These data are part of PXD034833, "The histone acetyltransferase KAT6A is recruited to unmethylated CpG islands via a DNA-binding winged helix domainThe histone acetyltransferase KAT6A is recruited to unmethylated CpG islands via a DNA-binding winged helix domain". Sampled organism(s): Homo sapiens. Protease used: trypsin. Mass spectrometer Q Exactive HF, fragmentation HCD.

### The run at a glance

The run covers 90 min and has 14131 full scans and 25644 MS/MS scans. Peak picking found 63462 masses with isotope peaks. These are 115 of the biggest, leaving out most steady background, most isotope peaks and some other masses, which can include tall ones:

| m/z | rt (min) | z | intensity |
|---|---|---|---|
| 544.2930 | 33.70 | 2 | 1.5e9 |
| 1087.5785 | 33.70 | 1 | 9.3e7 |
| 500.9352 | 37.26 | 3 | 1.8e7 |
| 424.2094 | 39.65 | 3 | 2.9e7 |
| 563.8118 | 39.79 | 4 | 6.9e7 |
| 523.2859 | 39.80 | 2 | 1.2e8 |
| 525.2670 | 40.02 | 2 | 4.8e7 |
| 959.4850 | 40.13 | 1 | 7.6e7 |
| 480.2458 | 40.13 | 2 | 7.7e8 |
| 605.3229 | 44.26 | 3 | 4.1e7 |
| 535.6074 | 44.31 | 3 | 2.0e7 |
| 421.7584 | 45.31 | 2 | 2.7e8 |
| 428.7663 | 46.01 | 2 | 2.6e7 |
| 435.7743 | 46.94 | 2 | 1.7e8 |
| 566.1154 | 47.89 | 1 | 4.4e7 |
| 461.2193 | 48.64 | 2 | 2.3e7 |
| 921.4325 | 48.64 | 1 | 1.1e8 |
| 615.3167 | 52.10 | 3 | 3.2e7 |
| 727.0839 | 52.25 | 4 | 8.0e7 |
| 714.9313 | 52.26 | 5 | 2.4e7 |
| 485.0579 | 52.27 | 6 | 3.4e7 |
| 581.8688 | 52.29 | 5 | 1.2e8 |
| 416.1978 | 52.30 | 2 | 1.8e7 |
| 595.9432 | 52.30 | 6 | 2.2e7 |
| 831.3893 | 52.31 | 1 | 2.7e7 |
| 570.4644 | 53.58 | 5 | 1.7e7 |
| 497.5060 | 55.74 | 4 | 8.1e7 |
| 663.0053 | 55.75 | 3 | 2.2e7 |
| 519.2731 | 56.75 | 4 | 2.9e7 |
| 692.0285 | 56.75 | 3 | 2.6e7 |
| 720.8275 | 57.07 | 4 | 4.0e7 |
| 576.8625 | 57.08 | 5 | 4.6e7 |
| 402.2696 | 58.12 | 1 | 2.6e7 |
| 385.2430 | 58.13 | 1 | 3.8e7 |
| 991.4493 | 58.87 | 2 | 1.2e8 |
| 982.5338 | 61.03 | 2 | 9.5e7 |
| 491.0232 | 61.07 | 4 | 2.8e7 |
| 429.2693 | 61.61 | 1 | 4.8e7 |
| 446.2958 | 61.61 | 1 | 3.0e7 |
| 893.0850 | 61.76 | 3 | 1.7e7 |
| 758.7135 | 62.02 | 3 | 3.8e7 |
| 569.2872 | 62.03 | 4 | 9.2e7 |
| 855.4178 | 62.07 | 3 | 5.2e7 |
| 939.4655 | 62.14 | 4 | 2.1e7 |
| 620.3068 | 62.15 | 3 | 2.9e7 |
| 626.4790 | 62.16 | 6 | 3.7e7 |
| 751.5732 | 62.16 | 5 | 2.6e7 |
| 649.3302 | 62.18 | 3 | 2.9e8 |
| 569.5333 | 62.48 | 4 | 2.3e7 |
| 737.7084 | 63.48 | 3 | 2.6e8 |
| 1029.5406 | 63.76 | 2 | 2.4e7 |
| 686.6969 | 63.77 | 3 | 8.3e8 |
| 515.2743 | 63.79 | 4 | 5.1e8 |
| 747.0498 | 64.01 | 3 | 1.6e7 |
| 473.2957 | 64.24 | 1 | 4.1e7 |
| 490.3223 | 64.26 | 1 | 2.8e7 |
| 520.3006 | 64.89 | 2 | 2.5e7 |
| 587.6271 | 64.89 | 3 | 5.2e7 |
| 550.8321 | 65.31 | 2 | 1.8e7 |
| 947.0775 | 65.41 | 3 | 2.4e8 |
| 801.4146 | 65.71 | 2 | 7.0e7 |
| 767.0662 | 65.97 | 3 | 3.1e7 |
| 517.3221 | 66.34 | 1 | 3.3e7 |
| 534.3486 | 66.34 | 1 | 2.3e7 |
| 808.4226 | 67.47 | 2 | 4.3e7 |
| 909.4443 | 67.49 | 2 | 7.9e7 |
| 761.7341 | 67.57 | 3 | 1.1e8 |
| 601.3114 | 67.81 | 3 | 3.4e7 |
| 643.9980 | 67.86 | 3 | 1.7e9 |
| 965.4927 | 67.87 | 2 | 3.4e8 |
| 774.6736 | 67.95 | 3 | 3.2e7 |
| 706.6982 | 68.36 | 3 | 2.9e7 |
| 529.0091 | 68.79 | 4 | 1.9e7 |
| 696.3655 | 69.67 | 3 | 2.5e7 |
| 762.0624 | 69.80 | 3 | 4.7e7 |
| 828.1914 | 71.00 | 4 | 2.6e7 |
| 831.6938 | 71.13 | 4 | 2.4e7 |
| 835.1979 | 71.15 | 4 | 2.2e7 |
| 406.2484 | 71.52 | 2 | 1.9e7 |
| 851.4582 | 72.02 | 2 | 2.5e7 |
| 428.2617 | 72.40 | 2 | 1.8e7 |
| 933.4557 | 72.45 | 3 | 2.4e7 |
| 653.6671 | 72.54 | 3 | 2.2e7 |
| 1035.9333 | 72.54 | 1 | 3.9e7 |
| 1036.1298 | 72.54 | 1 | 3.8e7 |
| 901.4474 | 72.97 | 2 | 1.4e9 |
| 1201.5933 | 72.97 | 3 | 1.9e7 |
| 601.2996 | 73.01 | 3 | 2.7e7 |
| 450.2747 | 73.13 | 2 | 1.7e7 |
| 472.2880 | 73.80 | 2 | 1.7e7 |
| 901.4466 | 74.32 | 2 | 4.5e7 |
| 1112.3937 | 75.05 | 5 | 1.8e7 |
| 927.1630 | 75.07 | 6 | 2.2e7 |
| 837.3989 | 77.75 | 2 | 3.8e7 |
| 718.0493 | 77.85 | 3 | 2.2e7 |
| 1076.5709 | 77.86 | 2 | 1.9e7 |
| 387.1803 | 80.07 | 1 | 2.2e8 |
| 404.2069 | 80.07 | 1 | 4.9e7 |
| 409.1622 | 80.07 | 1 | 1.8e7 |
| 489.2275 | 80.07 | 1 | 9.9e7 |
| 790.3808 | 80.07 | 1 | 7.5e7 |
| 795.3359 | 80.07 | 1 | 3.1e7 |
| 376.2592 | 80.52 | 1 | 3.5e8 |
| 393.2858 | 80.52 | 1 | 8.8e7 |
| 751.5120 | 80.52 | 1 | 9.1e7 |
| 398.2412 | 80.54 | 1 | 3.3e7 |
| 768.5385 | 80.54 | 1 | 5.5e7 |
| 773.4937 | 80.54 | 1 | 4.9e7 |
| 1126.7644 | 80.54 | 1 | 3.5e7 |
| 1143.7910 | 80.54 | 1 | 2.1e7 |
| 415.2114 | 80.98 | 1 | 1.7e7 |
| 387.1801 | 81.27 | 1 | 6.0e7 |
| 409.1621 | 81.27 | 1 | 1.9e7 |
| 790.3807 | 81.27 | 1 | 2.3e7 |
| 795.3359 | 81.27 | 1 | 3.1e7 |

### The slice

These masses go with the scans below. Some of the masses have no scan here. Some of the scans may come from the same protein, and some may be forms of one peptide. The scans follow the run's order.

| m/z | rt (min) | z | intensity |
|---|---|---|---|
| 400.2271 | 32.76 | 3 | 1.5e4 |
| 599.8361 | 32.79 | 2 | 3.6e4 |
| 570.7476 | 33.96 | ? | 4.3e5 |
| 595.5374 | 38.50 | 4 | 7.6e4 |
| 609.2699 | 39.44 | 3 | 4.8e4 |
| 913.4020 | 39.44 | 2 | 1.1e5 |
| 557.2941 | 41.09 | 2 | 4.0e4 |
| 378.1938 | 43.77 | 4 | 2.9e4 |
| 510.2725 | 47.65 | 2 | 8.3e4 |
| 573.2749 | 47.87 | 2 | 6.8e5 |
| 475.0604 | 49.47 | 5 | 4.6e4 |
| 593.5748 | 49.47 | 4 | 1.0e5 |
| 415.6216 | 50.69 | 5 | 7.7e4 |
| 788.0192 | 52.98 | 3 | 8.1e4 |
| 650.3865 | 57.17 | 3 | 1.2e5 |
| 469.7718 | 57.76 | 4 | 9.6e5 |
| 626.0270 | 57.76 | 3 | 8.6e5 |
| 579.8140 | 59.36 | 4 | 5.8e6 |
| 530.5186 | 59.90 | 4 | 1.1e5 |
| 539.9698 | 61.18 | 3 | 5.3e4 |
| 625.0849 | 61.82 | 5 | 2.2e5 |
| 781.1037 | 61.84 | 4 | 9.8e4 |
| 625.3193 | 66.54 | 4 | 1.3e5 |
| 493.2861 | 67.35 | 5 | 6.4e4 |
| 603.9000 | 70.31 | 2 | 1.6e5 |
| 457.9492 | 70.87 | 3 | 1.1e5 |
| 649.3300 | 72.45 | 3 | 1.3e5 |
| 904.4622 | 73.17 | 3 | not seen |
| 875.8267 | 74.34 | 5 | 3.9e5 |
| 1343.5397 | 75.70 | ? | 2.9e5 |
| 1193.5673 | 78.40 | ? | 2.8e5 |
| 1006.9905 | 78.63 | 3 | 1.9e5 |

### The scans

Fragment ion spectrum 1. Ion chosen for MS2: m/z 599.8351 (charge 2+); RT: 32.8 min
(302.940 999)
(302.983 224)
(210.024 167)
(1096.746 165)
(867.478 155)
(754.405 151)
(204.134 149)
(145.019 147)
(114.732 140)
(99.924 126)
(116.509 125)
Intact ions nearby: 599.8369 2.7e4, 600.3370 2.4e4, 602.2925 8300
Peptide matches:
  RANINANLQGK 90%
Matched peaks: 204.134: y_2, 754.405: b_7, 867.478: b_8

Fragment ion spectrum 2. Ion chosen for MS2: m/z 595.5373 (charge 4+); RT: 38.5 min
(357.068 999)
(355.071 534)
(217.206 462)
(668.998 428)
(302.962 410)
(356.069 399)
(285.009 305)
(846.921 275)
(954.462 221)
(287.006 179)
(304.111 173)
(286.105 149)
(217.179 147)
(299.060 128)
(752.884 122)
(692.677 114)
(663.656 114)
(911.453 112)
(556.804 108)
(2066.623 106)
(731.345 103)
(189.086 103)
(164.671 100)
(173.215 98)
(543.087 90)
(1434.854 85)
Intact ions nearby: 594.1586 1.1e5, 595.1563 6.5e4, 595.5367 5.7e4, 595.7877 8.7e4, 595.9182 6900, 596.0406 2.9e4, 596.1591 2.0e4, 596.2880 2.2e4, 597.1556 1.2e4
Peptide matches:
  STDAPSQSTGDRKTGSVGSWGAAR 90%
Matched peaks: 752.884: y_15(2+), 846.921: y_17(2+), 954.462: y_19(2+), 668.998: y_20(3+), 692.677: y_21(3+), 189.086: b_2, 304.111: b_3, 286.105: b_3-H2O

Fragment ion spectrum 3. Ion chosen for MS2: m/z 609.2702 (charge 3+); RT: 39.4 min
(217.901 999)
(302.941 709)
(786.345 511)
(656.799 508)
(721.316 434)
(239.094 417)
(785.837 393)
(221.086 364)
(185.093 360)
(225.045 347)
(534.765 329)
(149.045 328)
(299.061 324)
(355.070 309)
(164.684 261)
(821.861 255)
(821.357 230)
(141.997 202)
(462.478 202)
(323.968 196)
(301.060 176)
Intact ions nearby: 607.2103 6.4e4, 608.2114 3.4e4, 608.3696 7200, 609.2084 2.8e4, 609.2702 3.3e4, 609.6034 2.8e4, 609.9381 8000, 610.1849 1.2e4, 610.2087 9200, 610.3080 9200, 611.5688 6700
Peptide matches:
  (ac)-AAAEEEDGGPEGPNRER 90%
Matched peaks: 534.765: y_10(2+), 656.799: y_12(2+), 721.316: y_13(2+), 785.837: y_14(2+), 821.357: y_15(2+), 185.093: b_2, 786.345: y_14(2+) iso1, 821.861: y_15(2+) iso1

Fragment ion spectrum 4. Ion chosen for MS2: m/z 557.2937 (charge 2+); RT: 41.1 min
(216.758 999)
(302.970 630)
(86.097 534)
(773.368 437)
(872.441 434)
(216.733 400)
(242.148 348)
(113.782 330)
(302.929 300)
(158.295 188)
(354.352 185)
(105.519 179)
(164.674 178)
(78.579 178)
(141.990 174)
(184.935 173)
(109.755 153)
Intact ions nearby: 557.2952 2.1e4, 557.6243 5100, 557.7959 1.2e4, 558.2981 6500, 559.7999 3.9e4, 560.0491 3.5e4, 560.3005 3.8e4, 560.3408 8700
Peptide matches:
  LQVGGFEHAR 60%
Matched peaks: 773.368: y_7, 872.441: y_8, 242.148: b_2, 86.097: imm(L/I)

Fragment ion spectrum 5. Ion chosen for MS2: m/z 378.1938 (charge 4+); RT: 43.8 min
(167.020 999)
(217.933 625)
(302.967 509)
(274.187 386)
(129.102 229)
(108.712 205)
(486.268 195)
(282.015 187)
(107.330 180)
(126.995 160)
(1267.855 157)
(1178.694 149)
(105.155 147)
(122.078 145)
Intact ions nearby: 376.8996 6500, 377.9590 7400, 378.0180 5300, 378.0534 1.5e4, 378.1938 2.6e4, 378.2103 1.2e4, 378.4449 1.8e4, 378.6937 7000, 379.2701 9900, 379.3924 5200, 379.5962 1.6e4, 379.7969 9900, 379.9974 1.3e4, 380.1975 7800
Peptide matches:
  KFAMKEMGTPDVR 60%
Matched peaks: 274.187: y_2, 486.268: y_4

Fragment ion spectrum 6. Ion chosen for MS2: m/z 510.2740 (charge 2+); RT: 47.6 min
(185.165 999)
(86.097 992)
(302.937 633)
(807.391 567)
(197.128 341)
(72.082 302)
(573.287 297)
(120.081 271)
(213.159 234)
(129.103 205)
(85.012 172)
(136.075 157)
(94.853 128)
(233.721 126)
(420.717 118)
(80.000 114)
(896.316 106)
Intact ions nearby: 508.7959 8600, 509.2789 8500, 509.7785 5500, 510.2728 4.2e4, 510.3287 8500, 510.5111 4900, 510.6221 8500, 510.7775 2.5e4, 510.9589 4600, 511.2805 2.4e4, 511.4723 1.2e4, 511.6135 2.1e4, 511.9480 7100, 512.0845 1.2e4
Peptide matches:
  IVFSPEEAK 60%
Matched peaks: 573.287: y_5, 807.391: y_7, 213.159: b_2, 129.103: y_1-H2O, 185.165: a_2, 72.082: imm(V), 86.097: imm(L/I), 120.081: imm(F)

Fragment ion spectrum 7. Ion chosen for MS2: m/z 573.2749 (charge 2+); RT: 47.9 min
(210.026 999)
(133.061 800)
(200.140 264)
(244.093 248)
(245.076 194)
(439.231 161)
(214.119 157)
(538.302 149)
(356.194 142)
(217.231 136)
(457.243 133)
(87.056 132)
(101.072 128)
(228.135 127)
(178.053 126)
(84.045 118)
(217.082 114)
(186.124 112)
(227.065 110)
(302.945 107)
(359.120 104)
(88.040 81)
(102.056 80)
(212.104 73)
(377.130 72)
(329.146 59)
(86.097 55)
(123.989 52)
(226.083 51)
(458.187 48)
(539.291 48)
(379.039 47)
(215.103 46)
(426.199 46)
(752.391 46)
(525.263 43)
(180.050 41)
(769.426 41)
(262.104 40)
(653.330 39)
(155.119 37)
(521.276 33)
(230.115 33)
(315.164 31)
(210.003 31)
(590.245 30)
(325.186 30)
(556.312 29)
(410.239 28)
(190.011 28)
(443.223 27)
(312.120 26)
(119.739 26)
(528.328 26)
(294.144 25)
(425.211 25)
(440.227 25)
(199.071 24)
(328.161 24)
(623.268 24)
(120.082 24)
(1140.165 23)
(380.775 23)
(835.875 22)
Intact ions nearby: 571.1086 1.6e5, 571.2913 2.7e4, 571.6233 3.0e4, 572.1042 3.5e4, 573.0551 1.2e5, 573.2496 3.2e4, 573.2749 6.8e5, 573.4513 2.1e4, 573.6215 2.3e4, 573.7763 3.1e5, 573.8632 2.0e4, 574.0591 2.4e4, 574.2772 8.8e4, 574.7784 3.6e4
Peptide matches:
  NLQTVNVDEN 99%
Matched peaks: 133.061: y_1, 262.104: y_2, 377.130: y_3, 590.245: y_5, 228.135: b_2, 356.194: b_3, 457.243: b_4, 556.312: b_5, 769.426: b_7, 244.093: y_2-H2O, 245.076: y_2-NH3, 359.120: y_3-H2O, 458.187: y_4-H2O, 439.231: b_4-H2O, 538.302: b_5-H2O, 539.291: b_5-NH3, 653.330: b_6-NH3, 752.391: b_7-NH3, 87.056: a_1, 200.140: a_2, 186.124: VN-CO internal, 212.104: QT-H2O internal, 214.119: VN internal, 215.103: VD internal, 230.115: QT internal, 329.146: NVD internal, 443.223: QTVN internal, 84.045: imm(E-H2O), 86.097: imm(L/I), 88.040: imm(D), 101.072: imm(Q), 102.056: imm(E)

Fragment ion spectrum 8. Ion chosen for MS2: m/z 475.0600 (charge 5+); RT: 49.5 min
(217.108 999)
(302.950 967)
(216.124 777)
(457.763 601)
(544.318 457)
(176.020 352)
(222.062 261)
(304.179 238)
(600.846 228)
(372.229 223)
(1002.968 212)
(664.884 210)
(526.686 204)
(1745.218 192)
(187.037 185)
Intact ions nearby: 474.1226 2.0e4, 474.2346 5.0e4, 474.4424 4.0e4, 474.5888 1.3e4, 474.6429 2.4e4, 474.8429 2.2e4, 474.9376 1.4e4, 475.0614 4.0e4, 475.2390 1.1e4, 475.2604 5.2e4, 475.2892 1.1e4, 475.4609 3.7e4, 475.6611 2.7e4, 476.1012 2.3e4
Peptide matches:
  FRPVLKLTEDEEGNAKLQQR 90%
Matched peaks: 216.124: y_3(2+), 544.318: y_4, 372.229: y_6(2+), 457.763: y_8(2+), 304.179: b_2

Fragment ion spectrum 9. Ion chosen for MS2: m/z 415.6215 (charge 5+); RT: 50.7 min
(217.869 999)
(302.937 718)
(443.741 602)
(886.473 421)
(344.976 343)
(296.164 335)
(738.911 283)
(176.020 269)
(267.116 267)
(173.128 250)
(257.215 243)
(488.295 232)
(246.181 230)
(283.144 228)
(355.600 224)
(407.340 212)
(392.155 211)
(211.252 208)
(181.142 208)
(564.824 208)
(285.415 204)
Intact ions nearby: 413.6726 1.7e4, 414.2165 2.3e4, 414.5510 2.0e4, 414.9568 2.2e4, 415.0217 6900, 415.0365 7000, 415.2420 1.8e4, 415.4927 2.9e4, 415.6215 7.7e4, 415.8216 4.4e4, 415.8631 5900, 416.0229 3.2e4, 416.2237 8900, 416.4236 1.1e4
Peptide matches:
  MYFDKYVLKPATEGKQR 60%
Matched peaks: 488.295: y_4, 886.473: y_8, 443.741: y_8(2+), 296.164: y_8(3+), 267.116: a_2

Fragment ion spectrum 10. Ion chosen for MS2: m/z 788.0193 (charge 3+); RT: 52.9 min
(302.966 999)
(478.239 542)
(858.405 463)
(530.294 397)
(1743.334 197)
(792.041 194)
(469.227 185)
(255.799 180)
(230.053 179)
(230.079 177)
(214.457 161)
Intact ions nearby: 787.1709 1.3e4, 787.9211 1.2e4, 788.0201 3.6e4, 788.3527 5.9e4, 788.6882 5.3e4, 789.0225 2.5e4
Peptide matches:
  (ac)-AMNYNAKDEVDGGPPC(cam)APGGTAK 50%
  AMNYNAK(ac)DEVDGGPPC(cam)APGGTAK 10%
The doubt is over which residue is modified.
Matched peaks under the best match: 530.294: y_6, 858.405: y_9, 478.239: y_10(2+), 469.227: y_10-H2O(2+), 230.079: DGG internal

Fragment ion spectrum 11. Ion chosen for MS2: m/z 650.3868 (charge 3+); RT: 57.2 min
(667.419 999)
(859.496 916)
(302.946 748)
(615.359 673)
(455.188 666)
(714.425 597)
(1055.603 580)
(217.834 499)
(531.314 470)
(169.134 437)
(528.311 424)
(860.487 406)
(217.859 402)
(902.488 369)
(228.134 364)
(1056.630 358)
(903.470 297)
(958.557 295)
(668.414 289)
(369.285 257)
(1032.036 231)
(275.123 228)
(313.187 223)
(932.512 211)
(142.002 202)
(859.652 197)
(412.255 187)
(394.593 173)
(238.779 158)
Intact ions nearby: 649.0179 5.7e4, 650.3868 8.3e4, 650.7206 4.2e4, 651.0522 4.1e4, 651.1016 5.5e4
Peptide matches:
  VQPSKVVGVPVGSALPSTVK 90%
Matched peaks: 531.314: y_5, 859.496: y_9, 958.557: y_10, 1055.603: y_11, 528.311: y_11(2+), 228.134: b_2, 313.187: PSK internal, 412.255: PSKV internal

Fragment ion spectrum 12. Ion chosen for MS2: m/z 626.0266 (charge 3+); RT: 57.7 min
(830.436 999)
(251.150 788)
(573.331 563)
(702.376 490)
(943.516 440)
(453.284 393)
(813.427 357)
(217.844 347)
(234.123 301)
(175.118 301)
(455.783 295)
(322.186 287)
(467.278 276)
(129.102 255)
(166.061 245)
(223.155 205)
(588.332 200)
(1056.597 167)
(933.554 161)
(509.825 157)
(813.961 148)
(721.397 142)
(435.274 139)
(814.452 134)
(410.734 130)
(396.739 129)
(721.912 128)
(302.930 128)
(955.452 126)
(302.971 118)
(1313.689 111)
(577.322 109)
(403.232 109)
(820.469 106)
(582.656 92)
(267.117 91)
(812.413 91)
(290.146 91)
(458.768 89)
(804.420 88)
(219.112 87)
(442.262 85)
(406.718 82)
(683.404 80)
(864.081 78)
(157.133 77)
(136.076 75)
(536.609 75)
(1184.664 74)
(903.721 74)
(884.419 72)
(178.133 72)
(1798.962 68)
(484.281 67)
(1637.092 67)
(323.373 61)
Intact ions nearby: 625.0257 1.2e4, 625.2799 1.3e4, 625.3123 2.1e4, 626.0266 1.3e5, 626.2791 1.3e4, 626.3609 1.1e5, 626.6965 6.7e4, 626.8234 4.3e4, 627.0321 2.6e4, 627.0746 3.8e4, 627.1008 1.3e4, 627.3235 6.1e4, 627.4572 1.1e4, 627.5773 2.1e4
Peptide matches:
  LHAIKEQLIQEGLLDR 99%
Matched peaks: 175.118: y_1, 290.146: y_2, 403.232: y_3, 573.331: y_5, 702.376: y_6, 830.436: y_7, 943.516: y_8, 1056.597: y_9, 1184.664: y_10, 1313.689: y_11, 721.397: y_12(2+), 588.332: y_15(3+), 251.150: b_2, 322.186: b_3, 435.274: b_4, 820.469: b_7, 410.734: b_7(2+), 933.554: b_8, 467.278: b_8(2+), 812.413: y_7-H2O, 406.718: y_7-H2O(2+), 458.768: b_8-NH3(2+), 223.155: a_2, 442.262: AIKE internal

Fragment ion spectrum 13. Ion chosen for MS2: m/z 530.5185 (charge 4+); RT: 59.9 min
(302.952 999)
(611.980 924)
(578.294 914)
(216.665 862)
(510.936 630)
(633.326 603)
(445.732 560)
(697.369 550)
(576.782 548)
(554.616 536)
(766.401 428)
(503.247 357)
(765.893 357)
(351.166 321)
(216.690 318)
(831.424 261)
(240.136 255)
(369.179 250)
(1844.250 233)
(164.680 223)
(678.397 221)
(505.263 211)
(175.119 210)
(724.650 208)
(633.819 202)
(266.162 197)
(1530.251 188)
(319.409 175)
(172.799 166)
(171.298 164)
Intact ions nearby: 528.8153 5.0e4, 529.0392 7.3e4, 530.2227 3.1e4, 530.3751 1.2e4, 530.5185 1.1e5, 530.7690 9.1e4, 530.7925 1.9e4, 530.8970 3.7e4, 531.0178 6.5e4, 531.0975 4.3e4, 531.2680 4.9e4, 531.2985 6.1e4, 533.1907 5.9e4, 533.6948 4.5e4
Peptide matches:
  EGVTAMHKLFDWANTSRR 99%
Matched peaks: 175.119: y_1, 445.732: y_7(2+), 503.247: y_8(2+), 576.782: y_9(2+), 633.326: y_10(2+), 697.369: y_11(2+), 765.893: y_12(2+), 510.936: y_12(3+), 831.424: y_13(2+), 554.616: y_13(3+), 578.294: y_14(3+), 611.980: y_15(3+), 369.179: b_4-H2O, 266.162: HK internal, 766.401: y_12(2+) iso1

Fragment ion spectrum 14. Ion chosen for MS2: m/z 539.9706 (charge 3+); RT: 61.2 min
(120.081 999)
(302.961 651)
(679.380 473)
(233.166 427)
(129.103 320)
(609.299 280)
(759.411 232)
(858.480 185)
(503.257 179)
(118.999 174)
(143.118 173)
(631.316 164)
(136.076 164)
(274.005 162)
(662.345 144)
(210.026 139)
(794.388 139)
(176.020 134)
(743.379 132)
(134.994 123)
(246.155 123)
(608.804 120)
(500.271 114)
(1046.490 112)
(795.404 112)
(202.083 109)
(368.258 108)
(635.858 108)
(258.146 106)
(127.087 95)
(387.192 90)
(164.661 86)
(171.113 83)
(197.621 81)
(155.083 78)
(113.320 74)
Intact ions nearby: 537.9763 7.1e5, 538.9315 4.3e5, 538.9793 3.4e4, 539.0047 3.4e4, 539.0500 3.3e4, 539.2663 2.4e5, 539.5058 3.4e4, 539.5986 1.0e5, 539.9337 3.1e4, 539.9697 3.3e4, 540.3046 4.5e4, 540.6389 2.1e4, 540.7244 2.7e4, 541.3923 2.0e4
Peptide matches:
  FLSGLELVKQGAEAR 99%
Matched peaks: 246.155: y_2, 503.257: y_5, 631.316: y_6, 759.411: y_7, 858.480: y_8, 635.858: y_12(2+), 679.380: y_13(2+), 233.166: a_2, 143.118: GL-CO internal, 171.113: GL internal, 258.146: LSG internal, 120.081: imm(F)

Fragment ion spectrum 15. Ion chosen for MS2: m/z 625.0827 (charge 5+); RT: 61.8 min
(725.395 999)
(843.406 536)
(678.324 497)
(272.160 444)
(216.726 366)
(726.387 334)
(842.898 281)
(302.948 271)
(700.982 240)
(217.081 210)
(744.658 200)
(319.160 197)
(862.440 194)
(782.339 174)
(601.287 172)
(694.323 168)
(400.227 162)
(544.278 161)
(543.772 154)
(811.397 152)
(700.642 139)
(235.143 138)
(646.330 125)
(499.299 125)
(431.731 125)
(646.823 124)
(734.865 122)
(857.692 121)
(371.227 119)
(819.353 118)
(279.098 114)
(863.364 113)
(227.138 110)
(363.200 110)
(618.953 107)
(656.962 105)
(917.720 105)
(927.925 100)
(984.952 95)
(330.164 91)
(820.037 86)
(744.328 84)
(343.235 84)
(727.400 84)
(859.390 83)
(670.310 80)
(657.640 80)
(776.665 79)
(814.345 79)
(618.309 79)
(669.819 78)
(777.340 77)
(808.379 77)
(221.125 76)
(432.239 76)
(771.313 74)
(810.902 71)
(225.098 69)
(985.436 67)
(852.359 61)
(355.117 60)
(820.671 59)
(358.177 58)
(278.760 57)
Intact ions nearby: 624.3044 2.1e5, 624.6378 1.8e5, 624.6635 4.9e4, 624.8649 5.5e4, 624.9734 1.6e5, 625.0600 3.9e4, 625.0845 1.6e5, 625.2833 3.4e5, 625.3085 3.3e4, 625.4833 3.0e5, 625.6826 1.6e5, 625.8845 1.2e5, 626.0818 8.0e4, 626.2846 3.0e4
Peptide matches:
  TGLVYDQNMMNHCNLWDSHHPEVPQR 99%
Matched peaks: 400.227: y_3, 499.299: y_4, 725.395: y_6, 363.200: y_6(2+), 862.440: y_7, 431.731: y_7(2+), 543.772: y_9(2+), 601.287: y_10(2+), 694.323: y_11(2+), 859.390: y_14(2+), 927.925: y_15(2+), 618.953: y_15(3+), 984.952: y_16(2+), 656.962: y_16(3+), 700.642: y_17(3+), 744.328: y_18(3+), 782.339: y_19(3+), 863.364: y_21(3+), 917.720: y_22(3+), 272.160: b_3, 371.227: b_4, 343.235: a_4, 355.117: NHC internal, 544.278: y_9(2+) iso1, 700.982: y_17(3+) iso1, 744.658: y_18(3+) iso1

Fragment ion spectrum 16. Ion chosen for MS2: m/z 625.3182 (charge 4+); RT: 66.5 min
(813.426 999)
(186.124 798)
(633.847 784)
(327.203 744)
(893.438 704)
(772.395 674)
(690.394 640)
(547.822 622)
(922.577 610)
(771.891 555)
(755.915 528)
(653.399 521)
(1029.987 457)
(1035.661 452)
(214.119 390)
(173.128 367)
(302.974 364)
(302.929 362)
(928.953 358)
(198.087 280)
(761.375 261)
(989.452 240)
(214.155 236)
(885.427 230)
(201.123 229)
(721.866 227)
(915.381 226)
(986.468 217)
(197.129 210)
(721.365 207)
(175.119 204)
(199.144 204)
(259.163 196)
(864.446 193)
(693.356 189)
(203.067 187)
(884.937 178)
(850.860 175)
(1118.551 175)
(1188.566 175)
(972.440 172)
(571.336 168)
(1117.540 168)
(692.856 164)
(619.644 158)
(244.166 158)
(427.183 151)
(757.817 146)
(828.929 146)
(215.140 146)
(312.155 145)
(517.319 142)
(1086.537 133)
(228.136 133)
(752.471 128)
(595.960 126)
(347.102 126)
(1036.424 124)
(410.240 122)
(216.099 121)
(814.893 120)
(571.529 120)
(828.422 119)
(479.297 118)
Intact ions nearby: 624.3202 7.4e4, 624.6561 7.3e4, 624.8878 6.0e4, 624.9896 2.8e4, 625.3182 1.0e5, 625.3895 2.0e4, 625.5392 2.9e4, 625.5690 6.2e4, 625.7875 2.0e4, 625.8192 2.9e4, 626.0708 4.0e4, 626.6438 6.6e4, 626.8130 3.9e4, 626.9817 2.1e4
Peptide matches:
  VVQLSDAC(cam)DMLGDHIVLDSVRR 99%
Matched peaks: 175.119: y_1, 517.319: y_4, 259.163: y_4(2+), 479.297: y_8(2+), 547.822: y_9(2+), 633.847: y_11(2+), 690.394: y_12(2+), 755.915: y_13(2+), 813.426: y_14(2+), 893.438: y_15(2+), 595.960: y_15(3+), 928.953: y_16(2+), 619.644: y_16(3+), 986.468: y_17(2+), 1029.987: y_18(2+), 1086.537: y_19(2+), 199.144: b_2, 327.203: b_3, 884.937: y_15-NH3(2+), 173.128: LS-CO internal, 201.123: LS internal, 203.067: SD internal, 228.136: VQ internal, 347.102: DAC(cam) internal

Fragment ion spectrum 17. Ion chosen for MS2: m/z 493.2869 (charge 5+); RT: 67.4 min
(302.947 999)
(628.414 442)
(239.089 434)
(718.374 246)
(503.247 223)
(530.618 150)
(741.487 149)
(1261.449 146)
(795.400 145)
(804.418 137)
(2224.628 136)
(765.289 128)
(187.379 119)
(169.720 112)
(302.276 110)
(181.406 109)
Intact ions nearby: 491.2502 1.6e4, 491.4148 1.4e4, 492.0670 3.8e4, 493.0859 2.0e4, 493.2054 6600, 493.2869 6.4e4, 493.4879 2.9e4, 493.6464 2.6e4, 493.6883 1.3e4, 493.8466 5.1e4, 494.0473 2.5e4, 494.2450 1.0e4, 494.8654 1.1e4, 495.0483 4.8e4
Peptide matches:
  LRTATLRHDADGQATLLNLLLR at M+1 60%
Matched peaks: 628.414: y_5, 741.487: y_6, 718.374: b_13(2+), 804.418: b_15(2+), 795.400: b_15-H2O(2+)

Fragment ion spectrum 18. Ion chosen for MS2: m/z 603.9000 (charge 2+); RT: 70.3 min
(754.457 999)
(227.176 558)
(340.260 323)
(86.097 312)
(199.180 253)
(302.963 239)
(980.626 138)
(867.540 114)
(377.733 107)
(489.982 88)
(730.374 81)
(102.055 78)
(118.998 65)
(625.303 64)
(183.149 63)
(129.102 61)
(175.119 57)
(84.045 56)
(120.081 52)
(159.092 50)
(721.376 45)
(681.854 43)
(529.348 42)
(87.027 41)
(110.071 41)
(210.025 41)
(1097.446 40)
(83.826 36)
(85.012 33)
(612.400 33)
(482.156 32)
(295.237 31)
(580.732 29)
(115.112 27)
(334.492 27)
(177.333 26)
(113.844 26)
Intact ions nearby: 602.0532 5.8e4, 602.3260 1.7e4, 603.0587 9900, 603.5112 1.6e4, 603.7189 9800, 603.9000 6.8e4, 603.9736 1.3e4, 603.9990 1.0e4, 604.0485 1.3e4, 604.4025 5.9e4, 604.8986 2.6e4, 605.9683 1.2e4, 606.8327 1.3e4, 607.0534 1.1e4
Peptide matches:
  LLLIPQGAILR 99%
Matched peaks: 175.119: y_1, 529.348: y_5, 754.457: y_7, 377.733: y_7(2+), 867.540: y_8, 980.626: y_9, 227.176: b_2, 340.260: b_3, 199.180: a_2, 84.045: imm(Q-NH3), 86.097: imm(L/I)

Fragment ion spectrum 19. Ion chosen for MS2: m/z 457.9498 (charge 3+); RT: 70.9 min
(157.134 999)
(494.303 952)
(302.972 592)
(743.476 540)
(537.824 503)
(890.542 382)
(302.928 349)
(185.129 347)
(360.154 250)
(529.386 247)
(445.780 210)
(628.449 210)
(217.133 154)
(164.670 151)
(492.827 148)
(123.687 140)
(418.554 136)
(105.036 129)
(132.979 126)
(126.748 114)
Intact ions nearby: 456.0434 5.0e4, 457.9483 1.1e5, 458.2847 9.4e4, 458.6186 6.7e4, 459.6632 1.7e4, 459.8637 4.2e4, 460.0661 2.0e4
Peptide matches:
  ALISPFDVIKIR 99%
Matched peaks: 529.386: y_4, 628.449: y_5, 743.476: y_6, 890.542: y_7, 445.780: y_7(2+), 494.303: y_8(2+), 537.824: y_9(2+), 185.129: b_2, 157.134: a_2, 360.154: PFD internal

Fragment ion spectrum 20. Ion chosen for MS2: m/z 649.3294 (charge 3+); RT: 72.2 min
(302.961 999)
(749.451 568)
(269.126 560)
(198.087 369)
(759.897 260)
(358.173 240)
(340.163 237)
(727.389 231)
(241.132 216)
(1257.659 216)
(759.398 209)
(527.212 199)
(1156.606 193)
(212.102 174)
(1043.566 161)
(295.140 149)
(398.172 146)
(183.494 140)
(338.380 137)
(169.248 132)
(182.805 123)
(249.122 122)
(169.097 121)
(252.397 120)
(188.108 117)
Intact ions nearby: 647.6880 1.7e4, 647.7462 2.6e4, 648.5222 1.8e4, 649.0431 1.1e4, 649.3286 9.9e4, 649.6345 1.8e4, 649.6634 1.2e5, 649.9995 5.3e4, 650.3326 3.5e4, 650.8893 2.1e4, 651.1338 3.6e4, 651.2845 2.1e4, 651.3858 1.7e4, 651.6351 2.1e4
Peptide matches: unidentified

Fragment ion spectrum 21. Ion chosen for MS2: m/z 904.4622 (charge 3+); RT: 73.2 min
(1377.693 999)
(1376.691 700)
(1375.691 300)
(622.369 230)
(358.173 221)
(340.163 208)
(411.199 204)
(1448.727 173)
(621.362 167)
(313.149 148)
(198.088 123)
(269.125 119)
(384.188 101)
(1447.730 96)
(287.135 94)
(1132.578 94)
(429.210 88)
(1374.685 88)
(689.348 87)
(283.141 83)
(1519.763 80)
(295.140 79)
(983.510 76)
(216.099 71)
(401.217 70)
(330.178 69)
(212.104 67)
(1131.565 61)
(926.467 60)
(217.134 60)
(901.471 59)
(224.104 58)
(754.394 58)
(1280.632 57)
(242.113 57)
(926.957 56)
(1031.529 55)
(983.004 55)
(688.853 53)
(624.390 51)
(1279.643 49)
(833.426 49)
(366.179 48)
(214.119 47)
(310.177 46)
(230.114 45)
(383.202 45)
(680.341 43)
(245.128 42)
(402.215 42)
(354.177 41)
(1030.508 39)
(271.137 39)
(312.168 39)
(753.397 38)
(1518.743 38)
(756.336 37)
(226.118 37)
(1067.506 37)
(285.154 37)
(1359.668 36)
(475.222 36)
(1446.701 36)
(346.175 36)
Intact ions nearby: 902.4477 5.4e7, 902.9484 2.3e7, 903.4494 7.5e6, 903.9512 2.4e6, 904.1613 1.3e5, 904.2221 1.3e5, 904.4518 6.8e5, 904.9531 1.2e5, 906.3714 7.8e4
Peptide matches: unknown

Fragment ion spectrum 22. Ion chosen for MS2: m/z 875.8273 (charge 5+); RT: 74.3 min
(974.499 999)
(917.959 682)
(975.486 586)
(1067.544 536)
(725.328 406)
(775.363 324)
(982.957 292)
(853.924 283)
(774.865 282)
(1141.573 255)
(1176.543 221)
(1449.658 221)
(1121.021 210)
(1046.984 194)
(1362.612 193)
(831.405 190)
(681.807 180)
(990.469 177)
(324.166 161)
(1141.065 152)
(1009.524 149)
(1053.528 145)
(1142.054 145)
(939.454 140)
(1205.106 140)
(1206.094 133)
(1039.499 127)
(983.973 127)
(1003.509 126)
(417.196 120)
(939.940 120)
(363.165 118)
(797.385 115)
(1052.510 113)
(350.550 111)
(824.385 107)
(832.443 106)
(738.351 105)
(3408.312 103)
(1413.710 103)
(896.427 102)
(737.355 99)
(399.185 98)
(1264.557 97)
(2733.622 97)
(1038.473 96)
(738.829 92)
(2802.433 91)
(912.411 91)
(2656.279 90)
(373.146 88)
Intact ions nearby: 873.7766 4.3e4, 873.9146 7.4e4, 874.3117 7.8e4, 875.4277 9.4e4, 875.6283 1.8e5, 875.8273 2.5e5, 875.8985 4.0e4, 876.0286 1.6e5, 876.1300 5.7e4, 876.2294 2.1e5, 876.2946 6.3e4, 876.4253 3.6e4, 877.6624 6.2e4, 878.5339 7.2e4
Peptide matches:
  NVIHASDSVEGAQREIQLWFQSSELVSWADGGQHSSIHPA at M+2 90%
Matched peaks: 324.166: y_3, 990.469: y_10, 1176.543: y_12, 1362.612: y_13, 681.807: y_13(2+), 1449.658: y_14, 725.328: y_14(2+), 774.865: y_15(2+), 831.405: y_16(2+), 939.454: y_18(2+), 982.957: y_19(2+), 1046.984: y_20(2+), 737.355: b_7, 824.385: b_8, 1052.510: b_10, 797.385: b_15(2+), 853.924: b_16(2+), 917.959: b_17(2+), 974.499: b_18(2+), 1067.544: b_19(2+), 1141.065: b_20(2+), 1205.106: b_21(2+), 975.486: b_26(3+), 1038.473: y_20-NH3(2+), 363.165: FQS internal, 417.196: SSEL internal, 775.363: y_15(2+) iso1, 1141.573: b_20(2+) iso1

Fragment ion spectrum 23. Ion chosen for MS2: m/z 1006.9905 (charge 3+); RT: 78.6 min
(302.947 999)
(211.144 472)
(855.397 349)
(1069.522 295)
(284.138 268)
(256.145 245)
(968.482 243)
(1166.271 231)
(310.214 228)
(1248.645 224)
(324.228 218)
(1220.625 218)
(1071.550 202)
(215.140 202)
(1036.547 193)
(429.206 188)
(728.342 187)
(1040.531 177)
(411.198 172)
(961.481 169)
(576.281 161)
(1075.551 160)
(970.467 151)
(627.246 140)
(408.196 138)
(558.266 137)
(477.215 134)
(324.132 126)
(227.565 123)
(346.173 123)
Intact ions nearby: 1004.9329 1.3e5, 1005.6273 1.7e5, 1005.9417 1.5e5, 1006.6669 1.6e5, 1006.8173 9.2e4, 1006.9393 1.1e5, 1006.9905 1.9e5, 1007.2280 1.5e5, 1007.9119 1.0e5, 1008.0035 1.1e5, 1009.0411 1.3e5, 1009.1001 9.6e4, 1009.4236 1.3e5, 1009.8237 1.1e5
Peptide matches: not identified

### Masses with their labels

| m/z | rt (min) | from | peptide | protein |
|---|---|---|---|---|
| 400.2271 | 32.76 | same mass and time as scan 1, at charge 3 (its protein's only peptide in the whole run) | RANINANLQGK | RADX (rests on one peptide) |
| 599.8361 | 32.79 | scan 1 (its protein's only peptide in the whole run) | RANINANLQGK | RADX (rests on one peptide) |
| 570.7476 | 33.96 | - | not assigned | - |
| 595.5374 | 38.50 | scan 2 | STDAPSQSTGDRKTGSVGSWGAAR | TNRC6B |
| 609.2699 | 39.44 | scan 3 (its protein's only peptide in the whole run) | (ac)-AAAEEEDGGPEGPNRER | RNF5 (rests on one peptide) |
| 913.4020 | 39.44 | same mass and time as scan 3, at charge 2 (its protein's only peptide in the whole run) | (ac)-AAAEEEDGGPEGPNRER | RNF5 (rests on one peptide) |
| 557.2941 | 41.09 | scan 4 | LQVGGFEHAR (uncertain) | SLC25A19, if the peptide is right |
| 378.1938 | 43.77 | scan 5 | KFAMKEMGTPDVR (uncertain) | RPL31, if the peptide is right |
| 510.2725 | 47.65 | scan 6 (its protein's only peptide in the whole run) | IVFSPEEAK (uncertain) | SUCLA2, if the peptide is right (rests on one peptide) |
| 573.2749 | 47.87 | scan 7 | NLQTVNVDEN | RPL31 |
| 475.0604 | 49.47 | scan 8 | FRPVLKLTEDEEGNAKLQQR | PDHX |
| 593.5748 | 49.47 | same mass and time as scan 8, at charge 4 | FRPVLKLTEDEEGNAKLQQR | PDHX |
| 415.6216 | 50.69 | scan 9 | MYFDKYVLKPATEGKQR (uncertain) | ATAD3A, if the peptide is right |
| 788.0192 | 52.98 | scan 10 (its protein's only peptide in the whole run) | (ac)-AMNYNAKDEVDGGPPC(cam)APGGTAK (only a guess) | TMEM30A, if the peptide is right (rests on one peptide) |
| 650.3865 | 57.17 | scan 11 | VQPSKVVGVPVGSALPSTVK | YEATS2 |
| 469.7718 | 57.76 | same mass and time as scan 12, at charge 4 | LHAIKEQLIQEGLLDR | HDAC6 |
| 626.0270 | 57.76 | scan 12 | LHAIKEQLIQEGLLDR | HDAC6 |
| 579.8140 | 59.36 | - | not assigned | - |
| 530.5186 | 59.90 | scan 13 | EGVTAMHKLFDWANTSRR | ATAD3A (or a close relative) |
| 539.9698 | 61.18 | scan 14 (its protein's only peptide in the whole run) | FLSGLELVKQGAEAR | TP53RK (rests on one peptide) |
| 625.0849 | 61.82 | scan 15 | TGLVYDQNMMNHCNLWDSHHPEVPQR | HDAC6 |
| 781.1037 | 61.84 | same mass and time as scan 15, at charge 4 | TGLVYDQNMMNHCNLWDSHHPEVPQR | HDAC6 |
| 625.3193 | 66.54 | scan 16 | VVQLSDAC(cam)DMLGDHIVLDSVRR | SLFN11 |
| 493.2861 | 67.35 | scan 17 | LRTATLRHDADGQATLLNLLLR at M+1 (uncertain) | PSMD3, if the peptide is right |
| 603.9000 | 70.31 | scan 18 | LLLIPQGAILR | YEATS2 |
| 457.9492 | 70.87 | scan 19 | ALISPFDVIKIR | SLC25A19 |
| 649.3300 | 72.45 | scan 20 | not assigned | - |
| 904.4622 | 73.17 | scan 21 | not assigned | - |
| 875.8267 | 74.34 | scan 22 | NVIHASDSVEGAQREIQLWFQSSELVSWADGGQHSSIHPA at M+2 | NME4 |
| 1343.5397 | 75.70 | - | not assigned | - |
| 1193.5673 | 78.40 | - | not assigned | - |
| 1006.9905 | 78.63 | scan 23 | not assigned | - |

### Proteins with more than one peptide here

- Scans 11 and 18: 2 peptides of YEATS domain-containing protein 2 (YEATS2, Q9ULM3). These scans cover residues 645-664 and 774-784 of its 1422 residues.
- Scans 12 and 15: 2 peptides of Protein deacetylase HDAC6 (HDAC6, Q9UBN7). These scans cover residues 112-127 and 481-506 of its 1215 residues.